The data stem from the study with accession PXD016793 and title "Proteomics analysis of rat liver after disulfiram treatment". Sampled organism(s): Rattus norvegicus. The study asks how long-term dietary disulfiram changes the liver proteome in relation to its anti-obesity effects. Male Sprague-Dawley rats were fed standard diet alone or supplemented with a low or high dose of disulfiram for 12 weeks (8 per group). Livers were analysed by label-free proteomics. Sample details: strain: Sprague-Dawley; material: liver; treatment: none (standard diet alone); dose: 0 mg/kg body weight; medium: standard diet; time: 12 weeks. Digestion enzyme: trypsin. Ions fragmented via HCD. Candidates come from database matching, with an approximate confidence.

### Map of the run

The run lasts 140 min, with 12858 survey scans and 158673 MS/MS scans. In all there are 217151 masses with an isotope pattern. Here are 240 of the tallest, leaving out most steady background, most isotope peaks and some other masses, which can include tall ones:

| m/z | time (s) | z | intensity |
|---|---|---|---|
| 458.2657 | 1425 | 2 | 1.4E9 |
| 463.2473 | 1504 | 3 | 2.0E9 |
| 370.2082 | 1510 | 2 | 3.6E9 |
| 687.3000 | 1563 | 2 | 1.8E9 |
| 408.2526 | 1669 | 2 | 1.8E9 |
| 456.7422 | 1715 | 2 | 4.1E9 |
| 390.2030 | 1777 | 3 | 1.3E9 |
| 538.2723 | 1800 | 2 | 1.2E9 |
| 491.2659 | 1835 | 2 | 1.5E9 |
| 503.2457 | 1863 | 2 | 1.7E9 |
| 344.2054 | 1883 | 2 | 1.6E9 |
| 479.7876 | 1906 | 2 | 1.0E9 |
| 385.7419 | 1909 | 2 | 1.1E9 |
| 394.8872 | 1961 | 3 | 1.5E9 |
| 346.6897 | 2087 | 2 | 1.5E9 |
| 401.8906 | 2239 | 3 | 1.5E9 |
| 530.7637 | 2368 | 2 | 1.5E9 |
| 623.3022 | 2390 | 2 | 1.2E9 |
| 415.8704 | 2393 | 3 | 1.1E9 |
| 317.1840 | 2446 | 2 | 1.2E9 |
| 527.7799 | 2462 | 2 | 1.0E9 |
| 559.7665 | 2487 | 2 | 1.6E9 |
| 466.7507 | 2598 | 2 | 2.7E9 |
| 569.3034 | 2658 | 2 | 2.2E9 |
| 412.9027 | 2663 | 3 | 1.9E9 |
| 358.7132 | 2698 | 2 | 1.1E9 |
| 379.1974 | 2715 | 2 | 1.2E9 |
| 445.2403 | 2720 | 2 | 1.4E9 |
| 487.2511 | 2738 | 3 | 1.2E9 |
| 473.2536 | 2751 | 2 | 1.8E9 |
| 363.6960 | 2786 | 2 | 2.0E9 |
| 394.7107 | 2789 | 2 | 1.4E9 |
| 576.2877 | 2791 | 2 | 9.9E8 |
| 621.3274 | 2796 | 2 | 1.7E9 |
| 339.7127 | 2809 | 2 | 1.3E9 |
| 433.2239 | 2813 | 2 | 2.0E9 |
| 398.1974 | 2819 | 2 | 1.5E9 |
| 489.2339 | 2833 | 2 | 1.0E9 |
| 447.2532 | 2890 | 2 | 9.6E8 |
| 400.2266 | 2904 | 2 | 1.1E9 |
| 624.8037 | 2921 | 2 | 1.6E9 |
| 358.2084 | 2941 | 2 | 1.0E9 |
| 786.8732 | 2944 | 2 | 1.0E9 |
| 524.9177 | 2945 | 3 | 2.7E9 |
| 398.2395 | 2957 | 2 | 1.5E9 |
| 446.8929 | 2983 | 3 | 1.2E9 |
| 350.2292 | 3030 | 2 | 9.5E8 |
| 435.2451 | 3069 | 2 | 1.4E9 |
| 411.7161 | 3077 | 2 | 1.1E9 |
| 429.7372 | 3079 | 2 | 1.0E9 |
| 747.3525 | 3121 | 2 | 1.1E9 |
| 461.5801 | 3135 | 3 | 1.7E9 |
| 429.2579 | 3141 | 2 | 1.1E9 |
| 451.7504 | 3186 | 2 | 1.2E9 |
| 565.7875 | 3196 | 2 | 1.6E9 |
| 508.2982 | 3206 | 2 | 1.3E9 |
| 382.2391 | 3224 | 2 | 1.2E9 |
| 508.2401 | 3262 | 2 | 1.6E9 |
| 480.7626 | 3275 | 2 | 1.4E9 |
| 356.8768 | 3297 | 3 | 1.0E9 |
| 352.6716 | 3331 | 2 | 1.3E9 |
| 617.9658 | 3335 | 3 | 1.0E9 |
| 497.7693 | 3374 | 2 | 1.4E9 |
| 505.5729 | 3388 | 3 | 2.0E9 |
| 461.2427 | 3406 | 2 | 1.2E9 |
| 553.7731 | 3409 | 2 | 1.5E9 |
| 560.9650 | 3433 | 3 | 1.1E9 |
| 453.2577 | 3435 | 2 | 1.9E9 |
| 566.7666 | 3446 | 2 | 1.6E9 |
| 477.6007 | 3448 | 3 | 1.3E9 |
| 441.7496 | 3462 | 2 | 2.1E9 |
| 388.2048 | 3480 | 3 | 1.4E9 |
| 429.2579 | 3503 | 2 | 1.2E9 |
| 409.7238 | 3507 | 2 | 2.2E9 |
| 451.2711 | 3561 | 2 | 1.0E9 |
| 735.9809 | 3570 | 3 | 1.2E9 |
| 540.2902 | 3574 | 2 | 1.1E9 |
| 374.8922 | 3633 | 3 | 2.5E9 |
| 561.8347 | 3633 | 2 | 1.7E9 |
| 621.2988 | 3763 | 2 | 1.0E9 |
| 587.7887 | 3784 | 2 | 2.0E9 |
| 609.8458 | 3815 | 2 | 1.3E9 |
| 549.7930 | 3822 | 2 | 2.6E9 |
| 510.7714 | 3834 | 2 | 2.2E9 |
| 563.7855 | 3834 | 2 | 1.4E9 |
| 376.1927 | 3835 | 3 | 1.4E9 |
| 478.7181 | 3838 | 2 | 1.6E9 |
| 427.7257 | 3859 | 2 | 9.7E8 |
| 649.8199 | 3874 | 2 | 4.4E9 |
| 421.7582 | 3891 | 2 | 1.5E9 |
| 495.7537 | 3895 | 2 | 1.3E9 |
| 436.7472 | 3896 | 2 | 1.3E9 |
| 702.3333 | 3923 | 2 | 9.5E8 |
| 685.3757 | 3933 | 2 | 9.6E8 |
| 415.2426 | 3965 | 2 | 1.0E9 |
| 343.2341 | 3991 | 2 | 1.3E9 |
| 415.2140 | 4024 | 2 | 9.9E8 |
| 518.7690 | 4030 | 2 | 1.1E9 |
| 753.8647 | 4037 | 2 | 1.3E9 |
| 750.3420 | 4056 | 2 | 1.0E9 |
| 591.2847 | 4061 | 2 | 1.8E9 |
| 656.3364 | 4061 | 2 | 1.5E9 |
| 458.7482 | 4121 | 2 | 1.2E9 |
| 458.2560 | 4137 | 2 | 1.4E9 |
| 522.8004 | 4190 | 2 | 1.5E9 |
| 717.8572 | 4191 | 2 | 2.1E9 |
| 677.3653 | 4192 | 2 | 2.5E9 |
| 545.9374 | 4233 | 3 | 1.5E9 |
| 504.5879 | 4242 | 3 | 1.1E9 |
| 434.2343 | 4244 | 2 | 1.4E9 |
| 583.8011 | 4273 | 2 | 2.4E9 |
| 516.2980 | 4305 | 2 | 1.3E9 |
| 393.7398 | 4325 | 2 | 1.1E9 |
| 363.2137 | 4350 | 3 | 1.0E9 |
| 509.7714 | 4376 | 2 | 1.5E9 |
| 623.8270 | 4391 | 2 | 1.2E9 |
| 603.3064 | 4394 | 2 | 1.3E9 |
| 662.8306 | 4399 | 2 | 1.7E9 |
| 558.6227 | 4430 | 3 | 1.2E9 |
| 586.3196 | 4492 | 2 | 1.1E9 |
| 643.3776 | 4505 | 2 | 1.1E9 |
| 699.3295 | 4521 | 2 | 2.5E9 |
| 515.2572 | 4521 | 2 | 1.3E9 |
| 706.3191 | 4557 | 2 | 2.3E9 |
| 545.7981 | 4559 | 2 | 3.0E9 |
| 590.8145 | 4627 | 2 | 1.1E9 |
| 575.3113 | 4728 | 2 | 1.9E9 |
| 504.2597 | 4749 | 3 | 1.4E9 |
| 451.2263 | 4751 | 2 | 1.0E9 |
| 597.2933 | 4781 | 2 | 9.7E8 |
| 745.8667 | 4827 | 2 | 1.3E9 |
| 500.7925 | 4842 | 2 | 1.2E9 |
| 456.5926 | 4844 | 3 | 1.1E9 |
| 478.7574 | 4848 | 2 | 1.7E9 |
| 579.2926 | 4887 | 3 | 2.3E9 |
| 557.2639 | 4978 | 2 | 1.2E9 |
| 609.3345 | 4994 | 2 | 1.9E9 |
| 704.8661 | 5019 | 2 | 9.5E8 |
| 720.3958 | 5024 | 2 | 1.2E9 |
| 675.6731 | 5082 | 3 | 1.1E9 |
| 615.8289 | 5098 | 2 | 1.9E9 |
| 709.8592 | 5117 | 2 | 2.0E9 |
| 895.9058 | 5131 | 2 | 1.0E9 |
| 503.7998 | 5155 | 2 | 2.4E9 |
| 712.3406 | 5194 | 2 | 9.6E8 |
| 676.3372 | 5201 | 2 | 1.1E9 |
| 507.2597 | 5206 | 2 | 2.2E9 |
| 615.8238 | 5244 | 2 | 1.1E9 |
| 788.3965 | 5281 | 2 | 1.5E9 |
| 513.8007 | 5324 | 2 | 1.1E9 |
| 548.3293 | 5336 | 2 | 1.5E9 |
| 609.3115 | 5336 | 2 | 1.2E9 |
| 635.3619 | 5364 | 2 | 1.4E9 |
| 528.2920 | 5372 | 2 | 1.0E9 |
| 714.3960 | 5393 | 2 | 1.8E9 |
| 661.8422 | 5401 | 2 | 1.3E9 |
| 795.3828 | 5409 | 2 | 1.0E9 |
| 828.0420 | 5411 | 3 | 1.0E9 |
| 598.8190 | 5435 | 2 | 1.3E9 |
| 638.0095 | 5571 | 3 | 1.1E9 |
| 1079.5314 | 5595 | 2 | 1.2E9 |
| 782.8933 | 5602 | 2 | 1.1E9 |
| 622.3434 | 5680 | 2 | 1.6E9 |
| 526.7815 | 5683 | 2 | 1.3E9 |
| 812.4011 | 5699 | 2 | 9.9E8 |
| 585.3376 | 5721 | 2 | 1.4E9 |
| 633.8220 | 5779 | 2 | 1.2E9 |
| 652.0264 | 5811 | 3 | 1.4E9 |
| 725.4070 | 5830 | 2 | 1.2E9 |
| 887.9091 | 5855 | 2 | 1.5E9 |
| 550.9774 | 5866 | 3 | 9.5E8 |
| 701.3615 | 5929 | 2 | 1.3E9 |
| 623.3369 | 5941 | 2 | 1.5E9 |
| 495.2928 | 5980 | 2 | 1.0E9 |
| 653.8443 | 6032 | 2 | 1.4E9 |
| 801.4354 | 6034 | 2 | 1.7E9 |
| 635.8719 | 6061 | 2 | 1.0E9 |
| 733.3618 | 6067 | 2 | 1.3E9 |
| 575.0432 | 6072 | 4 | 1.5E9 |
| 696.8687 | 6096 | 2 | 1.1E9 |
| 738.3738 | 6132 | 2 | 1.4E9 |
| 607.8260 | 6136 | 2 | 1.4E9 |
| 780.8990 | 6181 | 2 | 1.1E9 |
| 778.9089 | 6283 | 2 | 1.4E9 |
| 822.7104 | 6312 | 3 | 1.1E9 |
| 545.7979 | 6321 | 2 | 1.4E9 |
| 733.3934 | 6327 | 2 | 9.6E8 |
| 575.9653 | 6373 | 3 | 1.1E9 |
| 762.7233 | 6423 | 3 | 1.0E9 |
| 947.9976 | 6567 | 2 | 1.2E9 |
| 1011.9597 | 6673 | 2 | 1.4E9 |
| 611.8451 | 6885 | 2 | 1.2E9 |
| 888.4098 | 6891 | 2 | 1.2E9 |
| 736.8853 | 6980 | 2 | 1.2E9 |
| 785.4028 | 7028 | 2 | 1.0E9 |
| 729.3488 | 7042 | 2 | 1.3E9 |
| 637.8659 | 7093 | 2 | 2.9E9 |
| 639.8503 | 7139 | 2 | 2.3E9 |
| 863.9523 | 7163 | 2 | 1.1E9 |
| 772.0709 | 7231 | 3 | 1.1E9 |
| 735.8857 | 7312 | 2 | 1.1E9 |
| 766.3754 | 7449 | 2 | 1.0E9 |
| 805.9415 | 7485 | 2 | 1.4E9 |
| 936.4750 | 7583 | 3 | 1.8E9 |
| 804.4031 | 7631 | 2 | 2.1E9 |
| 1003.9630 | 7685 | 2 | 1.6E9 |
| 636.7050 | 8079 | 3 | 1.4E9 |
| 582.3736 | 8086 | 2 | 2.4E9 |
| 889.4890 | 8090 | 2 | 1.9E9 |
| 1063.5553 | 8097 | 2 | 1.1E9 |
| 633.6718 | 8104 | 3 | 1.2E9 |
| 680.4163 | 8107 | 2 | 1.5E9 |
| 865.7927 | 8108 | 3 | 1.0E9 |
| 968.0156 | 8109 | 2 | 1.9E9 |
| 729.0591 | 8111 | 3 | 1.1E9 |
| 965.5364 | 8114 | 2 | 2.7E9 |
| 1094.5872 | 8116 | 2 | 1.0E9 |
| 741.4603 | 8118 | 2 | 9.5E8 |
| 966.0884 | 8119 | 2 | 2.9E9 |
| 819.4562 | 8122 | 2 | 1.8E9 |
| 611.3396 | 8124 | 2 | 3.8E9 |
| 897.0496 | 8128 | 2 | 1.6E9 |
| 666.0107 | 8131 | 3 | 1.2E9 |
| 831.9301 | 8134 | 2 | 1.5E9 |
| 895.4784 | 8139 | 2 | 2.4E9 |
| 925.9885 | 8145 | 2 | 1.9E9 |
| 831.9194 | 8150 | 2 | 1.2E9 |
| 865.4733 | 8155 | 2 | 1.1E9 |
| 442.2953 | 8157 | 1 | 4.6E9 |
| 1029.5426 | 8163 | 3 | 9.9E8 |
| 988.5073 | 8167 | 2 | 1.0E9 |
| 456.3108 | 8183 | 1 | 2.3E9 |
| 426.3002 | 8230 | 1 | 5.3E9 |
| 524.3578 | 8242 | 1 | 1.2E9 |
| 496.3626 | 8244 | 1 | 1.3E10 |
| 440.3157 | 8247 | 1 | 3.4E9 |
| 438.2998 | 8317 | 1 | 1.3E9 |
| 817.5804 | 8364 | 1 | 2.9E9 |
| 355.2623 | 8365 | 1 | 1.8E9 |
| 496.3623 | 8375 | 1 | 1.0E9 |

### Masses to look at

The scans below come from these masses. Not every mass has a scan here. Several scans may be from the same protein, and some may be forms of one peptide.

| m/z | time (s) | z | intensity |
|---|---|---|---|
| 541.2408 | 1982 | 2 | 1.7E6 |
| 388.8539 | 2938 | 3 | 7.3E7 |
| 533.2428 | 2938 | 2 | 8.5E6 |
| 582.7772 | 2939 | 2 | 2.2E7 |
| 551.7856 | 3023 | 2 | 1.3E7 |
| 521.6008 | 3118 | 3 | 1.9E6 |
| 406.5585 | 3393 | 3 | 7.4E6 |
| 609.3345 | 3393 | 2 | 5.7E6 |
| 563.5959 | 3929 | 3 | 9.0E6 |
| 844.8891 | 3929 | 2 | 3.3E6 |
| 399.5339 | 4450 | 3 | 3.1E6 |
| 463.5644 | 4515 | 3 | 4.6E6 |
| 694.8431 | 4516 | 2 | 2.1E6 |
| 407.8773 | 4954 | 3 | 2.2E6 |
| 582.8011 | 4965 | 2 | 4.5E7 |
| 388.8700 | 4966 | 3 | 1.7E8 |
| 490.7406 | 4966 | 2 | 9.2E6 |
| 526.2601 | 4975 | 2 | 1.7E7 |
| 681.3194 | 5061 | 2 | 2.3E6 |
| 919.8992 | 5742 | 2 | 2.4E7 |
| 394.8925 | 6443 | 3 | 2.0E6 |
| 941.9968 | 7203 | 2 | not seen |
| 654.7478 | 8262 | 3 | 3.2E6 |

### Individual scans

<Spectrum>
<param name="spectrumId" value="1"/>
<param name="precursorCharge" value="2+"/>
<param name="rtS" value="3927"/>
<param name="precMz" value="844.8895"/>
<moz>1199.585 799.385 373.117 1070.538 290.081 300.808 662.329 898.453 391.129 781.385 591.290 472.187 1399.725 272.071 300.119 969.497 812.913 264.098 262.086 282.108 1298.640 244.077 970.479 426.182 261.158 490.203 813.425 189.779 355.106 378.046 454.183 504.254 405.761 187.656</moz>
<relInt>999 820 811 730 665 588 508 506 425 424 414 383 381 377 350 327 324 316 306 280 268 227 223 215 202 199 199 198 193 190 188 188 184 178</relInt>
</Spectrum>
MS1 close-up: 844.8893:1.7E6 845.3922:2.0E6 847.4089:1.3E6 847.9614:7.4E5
What each peak is:
y2+ +NK	261.158
y4+ +GW	504.254
y5+ +S	591.290
y6+ +A	662.329
y7+ +H	799.385
y8+ +V	898.453
y9+ +A	969.497
y10+ +T	1070.538
y11+ +E	1199.585
y12+ +V	1298.640
b2+ +EC[Carbamidomethyl]	290.081
b3+ +T	391.129
b4+ +V	490.203
y7-H2O+	781.385
b2-H2O+	272.071
b3-H2O+	373.117
b4-H2O+	472.187
a2+	262.086
Suggested sequence: EC[Carbamidomethyl]TVETAVHASGWNK
Probability: 0.99
Competing matches: none close

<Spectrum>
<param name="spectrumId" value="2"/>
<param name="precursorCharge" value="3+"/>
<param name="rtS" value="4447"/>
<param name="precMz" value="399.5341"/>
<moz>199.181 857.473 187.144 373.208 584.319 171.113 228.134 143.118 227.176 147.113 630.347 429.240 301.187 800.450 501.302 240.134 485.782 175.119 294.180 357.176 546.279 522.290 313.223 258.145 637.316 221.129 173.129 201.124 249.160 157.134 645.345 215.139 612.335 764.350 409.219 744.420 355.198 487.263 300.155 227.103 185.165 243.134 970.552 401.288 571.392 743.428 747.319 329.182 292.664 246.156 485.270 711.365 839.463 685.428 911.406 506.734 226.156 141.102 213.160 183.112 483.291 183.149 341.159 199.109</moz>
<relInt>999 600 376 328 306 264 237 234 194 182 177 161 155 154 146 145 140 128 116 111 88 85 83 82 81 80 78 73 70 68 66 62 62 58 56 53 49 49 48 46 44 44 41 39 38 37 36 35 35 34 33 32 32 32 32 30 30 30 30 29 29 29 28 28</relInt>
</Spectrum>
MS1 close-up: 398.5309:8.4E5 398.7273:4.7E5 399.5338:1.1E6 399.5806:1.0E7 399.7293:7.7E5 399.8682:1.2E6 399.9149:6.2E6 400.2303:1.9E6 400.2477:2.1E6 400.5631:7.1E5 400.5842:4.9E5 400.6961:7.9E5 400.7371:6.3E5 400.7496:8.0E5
What each peak is:
y1+ +R	175.119
y2+ +A	246.156
y3+ +Y	409.219
y4+ +H	546.279
y5+ +W[Dioxidation]	764.350
y7++ +TF	506.734
y5-NH3+	747.319
a2+	157.134
Suggested sequence: LATFW[Dioxidation]HYAR
Probability: 0.40
Competing matches: other (confidence 0.60)

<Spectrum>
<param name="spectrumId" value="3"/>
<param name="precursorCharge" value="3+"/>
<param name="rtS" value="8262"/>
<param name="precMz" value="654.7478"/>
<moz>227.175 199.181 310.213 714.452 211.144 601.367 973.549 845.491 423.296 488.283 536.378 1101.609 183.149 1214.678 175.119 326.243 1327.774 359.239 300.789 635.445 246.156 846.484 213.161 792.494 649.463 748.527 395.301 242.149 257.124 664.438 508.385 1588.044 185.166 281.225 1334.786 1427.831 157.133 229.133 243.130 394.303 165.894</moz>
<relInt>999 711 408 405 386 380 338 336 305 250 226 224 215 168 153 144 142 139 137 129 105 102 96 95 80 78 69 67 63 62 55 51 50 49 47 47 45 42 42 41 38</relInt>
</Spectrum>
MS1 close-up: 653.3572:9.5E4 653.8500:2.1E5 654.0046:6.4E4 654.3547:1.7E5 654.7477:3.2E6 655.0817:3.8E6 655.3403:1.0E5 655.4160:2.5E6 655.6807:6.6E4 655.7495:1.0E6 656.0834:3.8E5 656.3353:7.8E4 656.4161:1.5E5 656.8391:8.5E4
What each peak is:
y1+ +R	175.119
y2+ +A	246.156
y3+ +L	359.239
y4+ +E	488.283
y5+ +L	601.367
y6+ +L	714.452
y7+ +M	845.491
y8+ +Q	973.549
y9+ +Q	1101.609
y10+ +L	1214.678
y11+ +L	1327.774
b2+ +IL	227.175
b3+ +V	326.243
b4+ +P	423.296
b5+ +L	536.378
b6+ +V	635.445
b7+ +L	748.527
y2-NH3+	229.133
a2+	199.181
a4+	395.301
a5+	508.385
internal PL-CO	183.149
internal LV-CO	185.166
internal PL	211.144
internal LV	213.161
internal LQ	242.149
internal QQ	257.124
internal LVP	310.213
internal PLVLLQ	664.438
Suggested sequence: ILVPLVLLQQMLLELAR
Probability: 0.99
Competing matches: none close

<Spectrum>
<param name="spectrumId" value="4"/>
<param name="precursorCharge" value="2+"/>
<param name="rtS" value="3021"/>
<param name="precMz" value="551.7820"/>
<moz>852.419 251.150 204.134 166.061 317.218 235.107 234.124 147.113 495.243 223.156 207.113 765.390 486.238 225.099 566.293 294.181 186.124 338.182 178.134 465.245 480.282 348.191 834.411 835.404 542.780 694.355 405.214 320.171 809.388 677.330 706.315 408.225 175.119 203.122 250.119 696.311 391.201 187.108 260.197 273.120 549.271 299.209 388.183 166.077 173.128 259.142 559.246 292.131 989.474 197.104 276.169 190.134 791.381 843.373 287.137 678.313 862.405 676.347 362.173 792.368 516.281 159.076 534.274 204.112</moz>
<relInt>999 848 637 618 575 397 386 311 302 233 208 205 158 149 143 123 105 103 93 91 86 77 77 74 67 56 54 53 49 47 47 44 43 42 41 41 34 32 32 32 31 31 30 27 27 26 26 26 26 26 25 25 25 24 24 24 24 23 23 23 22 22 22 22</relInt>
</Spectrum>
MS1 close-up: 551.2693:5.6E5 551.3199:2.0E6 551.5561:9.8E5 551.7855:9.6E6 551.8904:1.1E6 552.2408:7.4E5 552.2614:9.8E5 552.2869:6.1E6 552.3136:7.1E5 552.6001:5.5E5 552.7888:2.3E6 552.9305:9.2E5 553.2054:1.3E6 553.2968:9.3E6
What each peak is:
y1+ +K	147.113
y2+ +F	294.181
y3+ +N	408.225
y4+ +G	465.245
y5+ +T	566.293
y6+ +Q	694.355
y7+ +A	765.390
y8+ +S	852.419
y9+ +H	989.474
y9++	495.243
b2+ +IH	251.150
b3+ +S	338.182
b8+	809.388
y2-H2O+	276.169
y5-NH3+	549.271
y6-H2O+	676.347
y8-H2O+	834.411
y9-H2O++	486.238
b3-H2O+	320.171
b7-H2O+	677.330
b7-NH3+	678.313
b8-H2O+	791.381
b8-NH3+	792.368
a2+	223.156
precursor-H2O++	542.780
internal SA	159.076
internal HS-CO	197.104
internal HS	225.099
internal TGN	273.120
internal SAQ	287.137
internal SAQT	388.183
Suggested sequence: IHSAQTGNFK
Probability: 0.90
Competing matches: none close

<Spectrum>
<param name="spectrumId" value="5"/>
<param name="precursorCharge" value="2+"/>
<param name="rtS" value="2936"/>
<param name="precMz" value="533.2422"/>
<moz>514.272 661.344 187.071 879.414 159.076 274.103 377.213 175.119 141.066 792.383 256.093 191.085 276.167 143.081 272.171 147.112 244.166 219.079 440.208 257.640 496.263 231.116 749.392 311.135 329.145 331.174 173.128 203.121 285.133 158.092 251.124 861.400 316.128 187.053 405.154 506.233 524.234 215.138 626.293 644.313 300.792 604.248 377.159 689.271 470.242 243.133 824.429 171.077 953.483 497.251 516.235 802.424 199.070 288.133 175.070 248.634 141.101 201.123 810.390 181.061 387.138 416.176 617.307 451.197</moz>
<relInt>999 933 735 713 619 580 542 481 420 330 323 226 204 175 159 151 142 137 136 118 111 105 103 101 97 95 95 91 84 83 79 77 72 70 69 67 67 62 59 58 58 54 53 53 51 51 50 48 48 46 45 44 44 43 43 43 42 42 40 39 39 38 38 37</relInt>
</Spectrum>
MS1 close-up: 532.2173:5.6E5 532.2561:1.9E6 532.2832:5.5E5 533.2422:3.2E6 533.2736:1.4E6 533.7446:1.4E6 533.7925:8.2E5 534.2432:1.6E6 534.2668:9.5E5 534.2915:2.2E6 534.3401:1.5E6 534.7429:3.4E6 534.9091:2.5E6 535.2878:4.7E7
What each peak is:
y1+ +R	175.119
y2+ +T	276.167
y3+ +T	377.213
y4+ +H	514.272
y4++	257.640
y5+ +F	661.344
y5++	331.174
y6+ +M	792.383
y7+ +S	879.414
y7++	440.208
b2+ +GE	187.071
b3+ +S	274.103
b6+ +MFH	689.271
y1-NH3+	158.092
y4-H2O+	496.263
y4-NH3+	497.251
y4-H2O++	248.634
y5-NH3+	644.313
y7-H2O+	861.400
b3-H2O+	256.093
a2+	159.076
precursor-H2O++	524.234
internal SM-CO	191.085
internal SM	219.079
internal FH	285.133
internal MFH	416.176
Suggested sequence: GESMFHTTR
Probability: 0.99
Competing matches: none close

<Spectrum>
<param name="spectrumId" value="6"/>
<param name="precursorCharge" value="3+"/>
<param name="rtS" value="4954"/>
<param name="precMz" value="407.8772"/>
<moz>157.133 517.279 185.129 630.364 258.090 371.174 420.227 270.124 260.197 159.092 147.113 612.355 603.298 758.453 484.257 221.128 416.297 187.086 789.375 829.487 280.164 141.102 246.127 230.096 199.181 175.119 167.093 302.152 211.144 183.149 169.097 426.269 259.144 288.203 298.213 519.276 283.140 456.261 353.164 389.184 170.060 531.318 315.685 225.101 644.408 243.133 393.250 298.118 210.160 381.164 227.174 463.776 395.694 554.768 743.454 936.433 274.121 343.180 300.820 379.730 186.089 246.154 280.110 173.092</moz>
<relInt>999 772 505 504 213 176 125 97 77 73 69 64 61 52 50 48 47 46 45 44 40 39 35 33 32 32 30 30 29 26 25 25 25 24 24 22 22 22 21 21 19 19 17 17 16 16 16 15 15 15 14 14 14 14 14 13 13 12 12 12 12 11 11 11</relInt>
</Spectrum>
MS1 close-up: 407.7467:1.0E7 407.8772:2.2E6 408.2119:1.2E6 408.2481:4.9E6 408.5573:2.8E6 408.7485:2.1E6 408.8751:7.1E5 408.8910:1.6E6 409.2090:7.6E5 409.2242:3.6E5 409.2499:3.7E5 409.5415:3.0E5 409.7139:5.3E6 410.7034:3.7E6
What each peak is:
y1+ +R	175.119
y2+ +A	246.154
y4+ +H[Carbamidomethyl]Y	603.298
y4++	302.152
y5+ +W	789.375
y6+ +F	936.433
y8++ +AT	554.768
b2+ +LA	185.129
a2+	157.133
imm. W	159.092
Suggested sequence: LATFWH[Carbamidomethyl]YAR
Probability: 0.75
Competing matches: other (confidence 0.25)

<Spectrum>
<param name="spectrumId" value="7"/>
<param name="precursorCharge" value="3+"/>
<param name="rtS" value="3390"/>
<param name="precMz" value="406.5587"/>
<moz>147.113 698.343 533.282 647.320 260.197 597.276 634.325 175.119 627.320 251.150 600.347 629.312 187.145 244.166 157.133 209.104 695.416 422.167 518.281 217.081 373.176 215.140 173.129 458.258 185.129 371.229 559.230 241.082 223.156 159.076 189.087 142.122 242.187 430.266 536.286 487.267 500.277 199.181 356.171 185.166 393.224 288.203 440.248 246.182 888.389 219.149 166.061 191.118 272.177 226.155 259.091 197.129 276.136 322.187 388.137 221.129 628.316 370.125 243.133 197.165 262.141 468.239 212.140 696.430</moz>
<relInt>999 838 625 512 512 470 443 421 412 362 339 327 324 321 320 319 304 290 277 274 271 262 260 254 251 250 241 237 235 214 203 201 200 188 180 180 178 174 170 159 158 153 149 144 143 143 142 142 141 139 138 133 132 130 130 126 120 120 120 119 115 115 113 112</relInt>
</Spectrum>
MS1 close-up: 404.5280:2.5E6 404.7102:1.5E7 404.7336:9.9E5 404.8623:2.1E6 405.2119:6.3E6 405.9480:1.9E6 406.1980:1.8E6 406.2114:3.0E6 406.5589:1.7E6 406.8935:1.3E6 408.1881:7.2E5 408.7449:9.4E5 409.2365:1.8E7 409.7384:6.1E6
What each peak is:
y1+ +K	147.113
y2+ +L	260.197
y4+ +EE	518.281
y5+ +E	647.320
b2+ +IK	242.187
b4+ +SE	458.258
b9++	536.286
y3-H2O+	371.229
y4-H2O+	500.277
y5-H2O+	629.312
b4-H2O+	440.248
a4+	430.266
internal EEE-H2O	370.125
internal EEE	388.137
Suggested sequence: IKSEIEEELK
Probability: 0.99
Competing matches: none close

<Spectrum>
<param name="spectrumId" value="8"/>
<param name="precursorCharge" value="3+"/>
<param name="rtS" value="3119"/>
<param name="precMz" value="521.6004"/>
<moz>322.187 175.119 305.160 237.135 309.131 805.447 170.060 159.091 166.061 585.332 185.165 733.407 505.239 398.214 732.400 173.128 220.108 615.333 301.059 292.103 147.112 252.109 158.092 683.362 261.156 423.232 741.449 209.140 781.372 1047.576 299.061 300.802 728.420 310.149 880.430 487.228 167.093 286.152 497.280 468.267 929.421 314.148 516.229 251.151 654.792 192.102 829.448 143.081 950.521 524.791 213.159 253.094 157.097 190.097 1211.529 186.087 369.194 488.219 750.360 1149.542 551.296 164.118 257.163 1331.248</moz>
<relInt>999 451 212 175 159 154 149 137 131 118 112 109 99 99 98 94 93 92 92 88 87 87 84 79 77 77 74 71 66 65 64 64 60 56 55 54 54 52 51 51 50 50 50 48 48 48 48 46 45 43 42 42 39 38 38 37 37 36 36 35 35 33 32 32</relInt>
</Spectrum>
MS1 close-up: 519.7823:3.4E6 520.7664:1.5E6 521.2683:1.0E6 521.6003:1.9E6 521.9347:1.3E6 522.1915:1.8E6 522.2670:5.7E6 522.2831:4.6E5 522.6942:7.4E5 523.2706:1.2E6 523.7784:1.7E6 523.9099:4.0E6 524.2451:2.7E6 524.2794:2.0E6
What each peak is:
y1+ +K	147.112
y2+ +N	261.156
y3+ +H	398.214
y4+ +V	497.280
y5+ +W	683.362
y8+ +PAV	950.521
y9+ +P	1047.576
b7+	781.372
b8+ +V	880.430
imm. W	159.091
Suggested sequence: YTNHPPAVWVHNK
Probability: 0.90
Competing matches: none close

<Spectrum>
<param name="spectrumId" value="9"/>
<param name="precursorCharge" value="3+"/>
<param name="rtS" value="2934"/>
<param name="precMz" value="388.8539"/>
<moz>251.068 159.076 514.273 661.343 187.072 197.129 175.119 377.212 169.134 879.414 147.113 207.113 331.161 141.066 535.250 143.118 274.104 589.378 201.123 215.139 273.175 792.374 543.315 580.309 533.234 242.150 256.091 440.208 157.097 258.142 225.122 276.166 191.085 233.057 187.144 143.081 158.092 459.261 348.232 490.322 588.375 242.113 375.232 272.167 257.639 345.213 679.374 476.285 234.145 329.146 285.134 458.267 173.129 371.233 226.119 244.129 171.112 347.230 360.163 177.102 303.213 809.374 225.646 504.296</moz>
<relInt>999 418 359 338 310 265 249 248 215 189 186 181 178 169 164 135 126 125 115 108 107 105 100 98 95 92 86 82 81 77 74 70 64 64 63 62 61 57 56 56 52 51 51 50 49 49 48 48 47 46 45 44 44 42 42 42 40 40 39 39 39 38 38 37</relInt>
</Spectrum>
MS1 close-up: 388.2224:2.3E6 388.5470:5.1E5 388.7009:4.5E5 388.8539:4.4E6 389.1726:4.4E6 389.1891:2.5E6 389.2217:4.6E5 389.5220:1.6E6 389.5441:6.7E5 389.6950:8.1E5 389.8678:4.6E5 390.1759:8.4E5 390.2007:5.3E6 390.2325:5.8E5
Compared with scan 5, this peptide measures about 99.07 Da heavier. The two peak together, so the shorter may have broken off the longer in the ion source. Shared peaks include scan 5's y2+, y3+, y4+, y4++, y5+, y6+, y7+ and y7++.
What each peak is:
y1+ +R	175.119
y2+ +T	276.166
y3+ +T	377.212
y4+ +H	514.273
y4++	257.639
y5+ +F	661.343
y6+ +M	792.374
y7+ +S	879.414
y7++	440.208
y9++ +GE	533.234
b2+ +VG	157.097
y1-NH3+	158.092
a3+	258.142
internal GES-H2O	256.091
internal GES	274.104
Suggested sequence: VGESMFHTTR
Probability: 0.99
Competing matches: none close

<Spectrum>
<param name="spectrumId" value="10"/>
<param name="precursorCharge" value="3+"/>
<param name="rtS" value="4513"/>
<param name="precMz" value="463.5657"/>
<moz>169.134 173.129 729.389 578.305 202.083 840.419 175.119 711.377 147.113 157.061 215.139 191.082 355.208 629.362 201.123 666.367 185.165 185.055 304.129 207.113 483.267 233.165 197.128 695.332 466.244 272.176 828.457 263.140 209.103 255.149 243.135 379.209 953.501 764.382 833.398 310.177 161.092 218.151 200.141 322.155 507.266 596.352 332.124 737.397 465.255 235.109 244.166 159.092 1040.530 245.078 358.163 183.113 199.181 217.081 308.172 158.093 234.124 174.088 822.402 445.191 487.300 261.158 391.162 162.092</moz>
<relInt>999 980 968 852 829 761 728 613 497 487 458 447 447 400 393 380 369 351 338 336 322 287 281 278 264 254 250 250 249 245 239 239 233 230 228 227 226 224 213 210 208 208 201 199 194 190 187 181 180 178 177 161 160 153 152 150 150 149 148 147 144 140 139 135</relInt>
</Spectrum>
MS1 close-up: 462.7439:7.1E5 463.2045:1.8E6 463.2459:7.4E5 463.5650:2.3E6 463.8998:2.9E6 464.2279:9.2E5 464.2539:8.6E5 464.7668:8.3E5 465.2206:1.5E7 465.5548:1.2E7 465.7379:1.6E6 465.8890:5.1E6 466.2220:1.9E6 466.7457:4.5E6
What each peak is:
y1+ +K	147.113
y2+ +A	218.151
y3+ +H	355.208
y4+ +Q	483.267
y5+ +I	596.352
y6+ +D	711.377
y7+ +E	840.419
y8+ +L	953.501
y9+ +S	1040.530
b2+ +SN	202.083
y2-H2O+	200.141
y2-NH3+	201.123
y4-H2O+	465.255
y4-NH3+	466.244
y7-H2O+	822.402
b2-NH3+	185.055
b3-NH3+	332.124
a2+	174.088
internal LED	358.163
internal IQH	379.209
internal SLED	445.191
Suggested sequence: SNFSLEDIQHAK
Probability: 0.99
Competing matches: none close

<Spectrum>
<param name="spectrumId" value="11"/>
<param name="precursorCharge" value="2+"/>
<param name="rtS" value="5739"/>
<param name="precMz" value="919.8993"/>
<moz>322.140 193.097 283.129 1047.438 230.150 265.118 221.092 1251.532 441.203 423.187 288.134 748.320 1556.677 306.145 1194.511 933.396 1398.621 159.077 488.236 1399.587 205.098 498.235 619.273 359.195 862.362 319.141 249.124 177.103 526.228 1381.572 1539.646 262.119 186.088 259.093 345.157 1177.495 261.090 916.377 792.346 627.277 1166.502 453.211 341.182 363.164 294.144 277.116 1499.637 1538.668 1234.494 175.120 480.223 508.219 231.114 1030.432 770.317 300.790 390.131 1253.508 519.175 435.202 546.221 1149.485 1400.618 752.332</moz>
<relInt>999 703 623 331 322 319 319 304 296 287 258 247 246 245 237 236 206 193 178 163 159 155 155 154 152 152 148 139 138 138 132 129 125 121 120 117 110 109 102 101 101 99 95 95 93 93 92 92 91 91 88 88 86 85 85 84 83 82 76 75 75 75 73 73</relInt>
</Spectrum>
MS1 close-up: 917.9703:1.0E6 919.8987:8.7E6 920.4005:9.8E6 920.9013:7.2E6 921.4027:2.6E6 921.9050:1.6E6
What each peak is:
y2+ +YT	283.129
y4+ +TG	441.203
y7+ +FGF	792.346
b2+ +TK	230.150
b3+ +E	359.195
b4+ +E	488.236
b5+ +M	619.273
b6+ +E	748.320
b7+ +N	862.362
b8+ +A	933.396
b9+ +N	1047.438
b10+ +F	1194.511
b11+ +G	1251.532
b12+ +F	1398.621
b13+ +T	1499.637
b14+ +G	1556.677
y2-H2O+	265.118
y3-H2O+	322.140
y4-H2O+	423.187
y6-H2O+	627.277
b3-H2O+	341.182
b8-NH3+	916.377
b9-NH3+	1030.432
b10-NH3+	1177.495
b11-NH3+	1234.494
b12-NH3+	1381.572
b14-H2O+	1538.668
b14-NH3+	1539.646
b14-NH3++	770.317
internal TG	159.077
internal FG-CO	177.103
internal NA	186.088
internal GY-CO	193.097
internal FG	205.098
internal GY	221.092
internal FT-H2O	231.114
internal FT	249.124
internal EE	259.093
internal EM	261.090
internal NF	262.119
internal GFT-H2O	288.134
internal GFT	306.145
internal NFG	319.141
internal GFTG	363.164
internal EEM	390.131
internal FGFT	453.211
internal EEME	519.175
Suggested sequence: TKEEMENANFGFTGYT
Probability: 0.99
Competing matches: none close

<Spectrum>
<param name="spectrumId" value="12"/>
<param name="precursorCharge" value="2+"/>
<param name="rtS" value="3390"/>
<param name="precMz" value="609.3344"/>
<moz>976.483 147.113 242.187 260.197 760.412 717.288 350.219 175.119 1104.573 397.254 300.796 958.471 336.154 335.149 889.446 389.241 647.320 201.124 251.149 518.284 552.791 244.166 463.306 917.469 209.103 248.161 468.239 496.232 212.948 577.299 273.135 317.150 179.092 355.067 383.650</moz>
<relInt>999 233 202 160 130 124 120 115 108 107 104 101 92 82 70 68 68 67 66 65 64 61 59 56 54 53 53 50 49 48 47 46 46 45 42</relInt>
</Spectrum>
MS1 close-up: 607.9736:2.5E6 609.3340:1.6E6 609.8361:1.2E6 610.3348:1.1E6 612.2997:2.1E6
The same neutral mass as scan 7, at another charge and at about the same time. The peaks in common include that scan's b2+, y1+, y2+, y4+ and y5+.
What each peak is:
y1+ +K	147.113
y2+ +L	260.197
y3+ +E	389.241
y4+ +E	518.284
y5+ +E	647.320
y6+ +I	760.412
y7+ +E	889.446
y8+ +S	976.483
y9+ +K	1104.573
y9++	552.791
b2+ +IK	242.187
b8+	958.471
Suggested sequence: IKSEIEEELK
Probability: 0.99
Competing matches: none close

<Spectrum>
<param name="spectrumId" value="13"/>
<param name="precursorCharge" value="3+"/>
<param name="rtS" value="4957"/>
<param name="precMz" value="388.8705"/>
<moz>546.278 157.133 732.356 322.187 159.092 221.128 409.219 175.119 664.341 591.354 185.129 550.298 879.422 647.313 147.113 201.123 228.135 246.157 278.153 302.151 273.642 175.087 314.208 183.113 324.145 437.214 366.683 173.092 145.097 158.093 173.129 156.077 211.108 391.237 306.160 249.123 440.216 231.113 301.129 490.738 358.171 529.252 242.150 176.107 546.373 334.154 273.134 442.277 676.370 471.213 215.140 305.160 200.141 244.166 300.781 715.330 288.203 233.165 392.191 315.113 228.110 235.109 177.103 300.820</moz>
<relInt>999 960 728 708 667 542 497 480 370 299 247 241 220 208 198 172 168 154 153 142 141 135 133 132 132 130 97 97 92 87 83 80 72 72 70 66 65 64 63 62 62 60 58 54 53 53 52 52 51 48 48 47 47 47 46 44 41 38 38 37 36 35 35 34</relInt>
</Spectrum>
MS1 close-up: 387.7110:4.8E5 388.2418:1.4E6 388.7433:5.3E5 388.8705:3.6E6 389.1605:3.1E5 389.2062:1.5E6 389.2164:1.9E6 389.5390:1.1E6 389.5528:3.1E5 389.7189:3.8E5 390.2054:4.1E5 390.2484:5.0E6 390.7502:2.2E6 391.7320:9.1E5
What each peak is:
y1+ +R	175.119
y2+ +A	246.157
y3+ +Y	409.219
y4+ +H	546.278
y4++	273.642
y5+ +W	732.356
y5++	366.683
y6+ +F	879.422
y6++	440.216
y7++ +T	490.738
b2+ +LA	185.129
y1-NH3+	158.093
y3-NH3+	392.191
y4-NH3+	529.252
y5-NH3+	715.330
y5-NH3++	358.171
a2+	157.133
internal AT-CO	145.097
internal AT	173.092
internal TF-CO	221.128
internal TF-H2O	231.113
internal YA	235.109
internal TF	249.123
internal HY-CO	273.134
internal HY	301.129
internal FW-CO	306.160
internal WH	324.145
internal FW	334.154
internal FWH	471.213
imm. W	159.092
Suggested sequence: LATFWHYAR
Probability: 0.99
Competing matches: none close

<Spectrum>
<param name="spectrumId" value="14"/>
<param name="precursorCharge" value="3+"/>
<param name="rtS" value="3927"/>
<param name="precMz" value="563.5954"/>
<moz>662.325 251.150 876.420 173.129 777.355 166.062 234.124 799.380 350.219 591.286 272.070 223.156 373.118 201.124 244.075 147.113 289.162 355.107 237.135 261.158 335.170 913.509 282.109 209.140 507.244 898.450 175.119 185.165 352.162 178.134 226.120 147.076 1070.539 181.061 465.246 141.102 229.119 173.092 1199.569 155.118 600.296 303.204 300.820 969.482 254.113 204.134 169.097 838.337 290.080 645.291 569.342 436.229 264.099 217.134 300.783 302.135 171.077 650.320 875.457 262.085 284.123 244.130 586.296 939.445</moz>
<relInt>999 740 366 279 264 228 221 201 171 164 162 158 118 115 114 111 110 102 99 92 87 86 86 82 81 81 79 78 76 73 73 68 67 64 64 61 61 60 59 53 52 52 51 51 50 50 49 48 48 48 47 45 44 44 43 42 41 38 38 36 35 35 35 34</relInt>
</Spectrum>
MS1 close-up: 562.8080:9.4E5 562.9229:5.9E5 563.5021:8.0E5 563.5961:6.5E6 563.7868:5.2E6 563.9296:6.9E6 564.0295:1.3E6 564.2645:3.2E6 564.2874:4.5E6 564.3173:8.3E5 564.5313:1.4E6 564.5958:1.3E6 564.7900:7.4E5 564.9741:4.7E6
The same neutral mass as scan 1, in a different charge state and at about the same time. Recurring here: that scan's y2+, y5+, y6+, y7+, y8+, y9+, y10+ and y11+.
What each peak is:
y1+ +K	147.113
y2+ +N	261.158
y5+ +SGW	591.286
y6+ +A	662.325
y7+ +H	799.380
y8+ +V	898.450
y9+ +A	969.482
y10+ +T	1070.539
y11+ +E	1199.569
y11++	600.296
b2+ +EC[Carbamidomethyl]	290.080
y2-NH3+	244.130
y6-NH3+	645.291
b2-H2O+	272.070
b3-H2O+	373.118
a2+	262.085
internal ETA-H2O	284.123
internal ETA	302.135
Suggested sequence: EC[Carbamidomethyl]TVETAVHASGWNK
Probability: 0.99
Competing matches: none close
Probably co-isolated: LHVDPENFR, charge 2, m/z 563.79; its peaks: y1+ 175.119, b2+ 251.150, b3+ 350.219, y3+ 436.229, b4+ 465.246, y6+ 777.355, y7+ 876.420

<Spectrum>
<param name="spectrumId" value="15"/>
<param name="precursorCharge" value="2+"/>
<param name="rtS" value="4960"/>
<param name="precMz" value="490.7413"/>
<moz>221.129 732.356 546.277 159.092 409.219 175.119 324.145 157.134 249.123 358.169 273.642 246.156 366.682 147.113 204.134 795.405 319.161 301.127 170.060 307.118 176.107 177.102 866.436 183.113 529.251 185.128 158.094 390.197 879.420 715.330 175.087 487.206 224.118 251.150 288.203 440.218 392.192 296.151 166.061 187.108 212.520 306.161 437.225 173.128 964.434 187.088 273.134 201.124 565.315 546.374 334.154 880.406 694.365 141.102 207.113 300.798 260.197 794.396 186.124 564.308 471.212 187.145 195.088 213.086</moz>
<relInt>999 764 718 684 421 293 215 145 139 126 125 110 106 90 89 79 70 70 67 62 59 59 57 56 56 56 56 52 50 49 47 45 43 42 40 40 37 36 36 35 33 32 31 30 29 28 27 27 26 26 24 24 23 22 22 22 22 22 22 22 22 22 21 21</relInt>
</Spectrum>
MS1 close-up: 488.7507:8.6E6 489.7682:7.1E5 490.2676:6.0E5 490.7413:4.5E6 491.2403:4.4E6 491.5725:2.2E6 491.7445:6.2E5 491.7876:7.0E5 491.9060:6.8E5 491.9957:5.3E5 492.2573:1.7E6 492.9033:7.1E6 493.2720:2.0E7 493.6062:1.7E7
Relative to scan 13, the neutral mass is about 184.12 Da lighter. The two peak together, so the shorter may have broken off the longer in the ion source. Shared peaks include that scan's y2+, y3+, y4+, y4++, y5+, y5++, y6+ and y6++.
What each peak is:
y1+ +R	175.119
y2+ +A	246.156
y3+ +Y	409.219
y4+ +H	546.277
y4++	273.642
y5+ +W	732.356
y5++	366.682
y6+ +F	879.420
y6++	440.218
b2+ +TF	249.123
y1-NH3+	158.094
y3-NH3+	392.192
y4-NH3+	529.251
y5-NH3+	715.330
y5-NH3++	358.169
a2+	221.129
internal HY-CO	273.134
internal WH-CO	296.151
internal HY	301.127
internal FW-CO	306.161
internal WH	324.145
internal FW	334.154
internal FWH	471.212
internal WHY	487.206
imm. W	159.092
Suggested sequence: TFWHYAR
Probability: 0.99
Competing matches: none close

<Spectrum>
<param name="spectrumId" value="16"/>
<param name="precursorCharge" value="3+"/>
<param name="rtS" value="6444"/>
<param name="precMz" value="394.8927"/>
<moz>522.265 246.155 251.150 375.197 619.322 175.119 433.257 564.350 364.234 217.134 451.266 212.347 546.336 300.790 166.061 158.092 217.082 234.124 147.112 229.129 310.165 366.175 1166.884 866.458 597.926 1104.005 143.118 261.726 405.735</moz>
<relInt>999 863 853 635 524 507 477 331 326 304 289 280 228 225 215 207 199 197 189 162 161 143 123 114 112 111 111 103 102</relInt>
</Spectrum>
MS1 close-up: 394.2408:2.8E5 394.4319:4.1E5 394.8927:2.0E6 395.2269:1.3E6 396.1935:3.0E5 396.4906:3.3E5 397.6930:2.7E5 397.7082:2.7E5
What each peak is:
y1+ +R	175.119
y2+ +A	246.155
y3+ +E	375.197
y4+ +F	522.265
y5+ +P	619.322
y5++	310.165
b2+ +LH	251.150
b3+ +L	364.234
b4+ +S	451.266
b5+ +L	564.350
y1-NH3+	158.092
y2-NH3+	229.129
b4-H2O+	433.257
b4-H2O++	217.134
b5-H2O+	546.336
Suggested sequence: LHLSLPFEAR
Probability: 0.99
Competing matches: none close

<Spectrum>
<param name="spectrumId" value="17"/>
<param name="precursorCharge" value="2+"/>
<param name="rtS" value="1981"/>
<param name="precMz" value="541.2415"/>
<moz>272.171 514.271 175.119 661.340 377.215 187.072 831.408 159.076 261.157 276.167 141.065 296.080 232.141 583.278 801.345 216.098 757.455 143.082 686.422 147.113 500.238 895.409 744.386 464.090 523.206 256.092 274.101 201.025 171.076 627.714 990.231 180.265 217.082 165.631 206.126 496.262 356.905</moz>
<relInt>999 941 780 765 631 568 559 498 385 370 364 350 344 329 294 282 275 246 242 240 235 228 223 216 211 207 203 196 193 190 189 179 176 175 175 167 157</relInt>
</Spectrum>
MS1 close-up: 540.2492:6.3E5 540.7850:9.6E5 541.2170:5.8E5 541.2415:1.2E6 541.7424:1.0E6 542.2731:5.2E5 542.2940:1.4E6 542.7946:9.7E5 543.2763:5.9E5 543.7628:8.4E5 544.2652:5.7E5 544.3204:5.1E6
Compared with scan 5, the neutral mass is about 16.00 Da heavier. Shared peaks include that scan's b2+, b3+, y1+, y2+, y3+, y4+ and y5+. Shifted by that mass: scan 5's y7+ to 895.409.
What each peak is:
y1+ +R	175.119
y2+ +T	276.167
y3+ +T	377.215
y4+ +H	514.271
y5+ +F	661.340
y7+ +SM[Oxidation]	895.409
b2+ +GE	187.072
b3+ +S	274.101
y4-H2O+	496.262
y7-CH4SO+	831.408
b3-H2O+	256.092
a2+	159.076
internal ES	217.082
Suggested sequence: GESM[Oxidation]FHTTR
Probability: 0.99
Competing matches: none close

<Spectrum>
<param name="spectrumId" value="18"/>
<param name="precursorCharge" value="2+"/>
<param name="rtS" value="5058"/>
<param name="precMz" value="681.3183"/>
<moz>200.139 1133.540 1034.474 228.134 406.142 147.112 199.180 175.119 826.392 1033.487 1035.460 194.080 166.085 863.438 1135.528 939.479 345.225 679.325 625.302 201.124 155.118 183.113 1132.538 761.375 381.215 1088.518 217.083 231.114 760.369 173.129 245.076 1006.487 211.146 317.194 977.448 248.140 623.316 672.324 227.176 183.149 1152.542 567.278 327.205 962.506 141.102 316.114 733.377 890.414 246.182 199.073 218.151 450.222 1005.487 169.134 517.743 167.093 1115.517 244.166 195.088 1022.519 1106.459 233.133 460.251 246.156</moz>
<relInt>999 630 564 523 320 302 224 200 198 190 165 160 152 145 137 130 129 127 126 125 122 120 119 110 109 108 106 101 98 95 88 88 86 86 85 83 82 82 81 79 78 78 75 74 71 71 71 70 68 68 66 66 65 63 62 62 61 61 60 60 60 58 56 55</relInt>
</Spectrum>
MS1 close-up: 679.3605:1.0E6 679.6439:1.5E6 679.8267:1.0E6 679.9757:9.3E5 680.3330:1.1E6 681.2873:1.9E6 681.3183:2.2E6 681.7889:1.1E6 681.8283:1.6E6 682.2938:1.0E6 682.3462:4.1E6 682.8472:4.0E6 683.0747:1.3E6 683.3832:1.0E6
What each peak is:
y1+ +K	147.112
y4+ +SSE	450.222
y6+ +TQ	679.325
y7+ +F	826.392
y8+ +I	939.479
y9-CH4SO+	1022.519
b3-NH3+	406.142
a2+	248.140
precursor-H2O++	672.324
Suggested sequence: QFM[Oxidation]IFTQSSEK
Probability: 0.65
Competing matches: other (confidence 0.35)

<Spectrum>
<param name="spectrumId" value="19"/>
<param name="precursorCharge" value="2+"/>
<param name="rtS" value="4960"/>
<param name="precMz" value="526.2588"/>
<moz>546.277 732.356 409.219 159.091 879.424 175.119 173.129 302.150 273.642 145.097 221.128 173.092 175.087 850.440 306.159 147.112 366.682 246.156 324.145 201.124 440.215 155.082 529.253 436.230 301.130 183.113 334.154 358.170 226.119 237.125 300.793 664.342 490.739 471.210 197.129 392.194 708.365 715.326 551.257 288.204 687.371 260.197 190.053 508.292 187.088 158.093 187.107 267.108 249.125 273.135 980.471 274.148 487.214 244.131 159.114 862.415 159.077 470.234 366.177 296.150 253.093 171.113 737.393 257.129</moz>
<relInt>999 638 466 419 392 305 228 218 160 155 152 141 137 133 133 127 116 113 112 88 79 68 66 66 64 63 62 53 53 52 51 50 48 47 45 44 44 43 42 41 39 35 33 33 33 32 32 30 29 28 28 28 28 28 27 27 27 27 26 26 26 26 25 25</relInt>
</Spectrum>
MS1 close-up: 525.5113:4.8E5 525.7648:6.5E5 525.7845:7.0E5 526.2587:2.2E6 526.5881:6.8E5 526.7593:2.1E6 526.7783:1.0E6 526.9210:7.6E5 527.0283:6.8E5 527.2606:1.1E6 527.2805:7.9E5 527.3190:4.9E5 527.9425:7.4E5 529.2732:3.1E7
Against scan 15, the neutral mass is about 71.03 Da heavier. Shared peaks include scan 15's y2+, y3+, y4+, y4++, y5+, y5++, y6+ and y6++.
What each peak is:
y1+ +R	175.119
y2+ +A	246.156
y3+ +Y	409.219
y4+ +H	546.277
y4++	273.642
y5+ +W	732.356
y5++	366.682
y6+ +F	879.424
y6++	440.215
y7+ +T	980.471
y7++	490.739
b2+ +AT	173.092
y1-NH3+	158.093
y3-NH3+	392.194
y4-NH3+	529.253
y5-NH3+	715.326
y5-NH3++	358.170
b2-H2O+	155.082
b3-H2O+	302.150
a2+	145.097
internal TF-CO	221.128
internal TF	249.125
internal HY-CO	273.135
internal WH-CO	296.150
internal HY	301.130
internal FW-CO	306.159
internal WH	324.145
internal FW	334.154
internal FWH	471.210
imm. W	159.091
Suggested sequence: ATFWHYAR
Probability: 0.99
Competing matches: none close

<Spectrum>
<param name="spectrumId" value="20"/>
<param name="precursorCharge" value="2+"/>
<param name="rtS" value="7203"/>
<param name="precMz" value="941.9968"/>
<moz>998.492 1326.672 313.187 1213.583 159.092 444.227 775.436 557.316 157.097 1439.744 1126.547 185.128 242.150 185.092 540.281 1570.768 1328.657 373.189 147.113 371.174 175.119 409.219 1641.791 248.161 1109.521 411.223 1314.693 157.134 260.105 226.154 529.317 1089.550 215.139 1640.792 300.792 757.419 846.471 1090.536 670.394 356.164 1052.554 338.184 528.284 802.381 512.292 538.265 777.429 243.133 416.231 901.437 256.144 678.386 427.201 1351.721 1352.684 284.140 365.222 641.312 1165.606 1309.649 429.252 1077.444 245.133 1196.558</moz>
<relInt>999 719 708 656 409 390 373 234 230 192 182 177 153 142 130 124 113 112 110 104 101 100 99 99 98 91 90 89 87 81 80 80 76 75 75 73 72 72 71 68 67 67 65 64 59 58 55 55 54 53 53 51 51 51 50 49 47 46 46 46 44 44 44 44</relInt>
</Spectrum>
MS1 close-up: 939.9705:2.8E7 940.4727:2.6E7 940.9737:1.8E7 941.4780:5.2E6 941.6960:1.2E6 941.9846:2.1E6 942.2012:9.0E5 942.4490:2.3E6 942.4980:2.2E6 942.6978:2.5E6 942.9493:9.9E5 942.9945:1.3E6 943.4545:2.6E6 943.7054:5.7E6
What each peak is:
y1+ +R	175.119
y2+ +Y	338.184
y3+ +A	409.219
y4+ +E	538.265
y6+ +TY	802.381
y7+ +V	901.437
y8+ +P	998.492
y9+ +Q	1126.547
y10+ +S	1213.583
y11+ +L	1326.672
y12+ +I	1439.744
y13+ +M	1570.768
b2+ +AL	185.128
b3+ +Q	313.187
b4+ +M	444.227
b5+ +I	557.316
b6+ +L	670.394
b7+ +S	757.419
y9-NH3+	1109.521
y10-NH3+	1196.558
y11-NH3+	1309.649
b4-NH3+	427.201
b5-NH3+	540.281
b11-NH3+	1165.606
a2+	157.134
a4+	416.231
a5+	529.317
internal LQ	242.150
internal MI	245.133
internal QM	260.105
internal LQM	373.189
Suggested sequence: ALQMILSQPVTYEAYR
Probability: 0.90
Competing matches: none close

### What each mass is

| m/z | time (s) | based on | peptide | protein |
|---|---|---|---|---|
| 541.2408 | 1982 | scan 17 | GESM[Oxidation]FHTTR | Yjefn3 |
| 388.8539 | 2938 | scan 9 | VGESMFHTTR | Yjefn3 |
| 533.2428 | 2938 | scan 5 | GESMFHTTR | Yjefn3 |
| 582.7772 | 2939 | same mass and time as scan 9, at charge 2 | VGESMFHTTR | Yjefn3 |
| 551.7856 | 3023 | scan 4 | IHSAQTGNFK | Atp5mg |
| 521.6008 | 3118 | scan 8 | YTNHPPAVWVHNK | Oxnad1 |
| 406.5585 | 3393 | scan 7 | IKSEIEEELK | Bcl2l13 |
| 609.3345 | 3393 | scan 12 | IKSEIEEELK | Bcl2l13 |
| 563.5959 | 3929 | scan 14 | EC[Carbamidomethyl]TVETAVHASGWNK | Bcl2l13 |
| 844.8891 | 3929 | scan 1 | EC[Carbamidomethyl]TVETAVHASGWNK | Bcl2l13 |
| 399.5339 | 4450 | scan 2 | LATFW[Dioxidation]HYAR (only a guess) | Atp5mg, if the peptide is right |
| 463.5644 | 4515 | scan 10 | SNFSLEDIQHAK | Hsd17b7 |
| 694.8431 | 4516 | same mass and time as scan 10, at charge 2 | SNFSLEDIQHAK | Hsd17b7 |
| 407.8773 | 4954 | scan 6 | LATFWH[Carbamidomethyl]YAR (uncertain) | Atp5mg, if the peptide is right |
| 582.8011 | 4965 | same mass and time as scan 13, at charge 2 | LATFWHYAR | Atp5mg |
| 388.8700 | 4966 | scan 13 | LATFWHYAR | Atp5mg |
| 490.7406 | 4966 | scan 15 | TFWHYAR | Atp5mg |
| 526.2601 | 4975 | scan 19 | ATFWHYAR | Atp5mg |
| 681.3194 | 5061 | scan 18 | QFM[Oxidation]IFTQSSEK (uncertain) | Dcun1d1, if the peptide is right |
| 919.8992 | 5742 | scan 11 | TKEEMENANFGFTGYT | a variant or close relative of Yjefn3 |
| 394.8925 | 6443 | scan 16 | LHLSLPFEAR | Lgals8 |
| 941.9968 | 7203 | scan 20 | ALQMILSQPVTYEAYR | Bcl2l13 |
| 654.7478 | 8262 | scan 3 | ILVPLVLLQQMLLELAR | Bcl2l13 |

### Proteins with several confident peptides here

- Scans 1, 3, 7, 12, 14 and 20: 4 peptides of Bcl2-like 13 (Bcl2l13, A0A8I6ABQ2). These scans cover residues 59-68 and 122-169 of its 444 residues.
- Scans 4, 13, 15 and 19: 4 peptides of ATP synthase F(0) complex subunit g, mitochondrial (Atp5mg, Q6PDU7). These scans cover residues 27-35 and 57-66 of its 103 residues. Scans 2 and 6 may belong here too.
- Scans 5, 9, 11 and 17: 3 peptides of NADH dehydrogenase [ubiquinone] 1 alpha subcomplex subunit 13 (Yjefn3, A0ABK0LD16) or of its close relatives.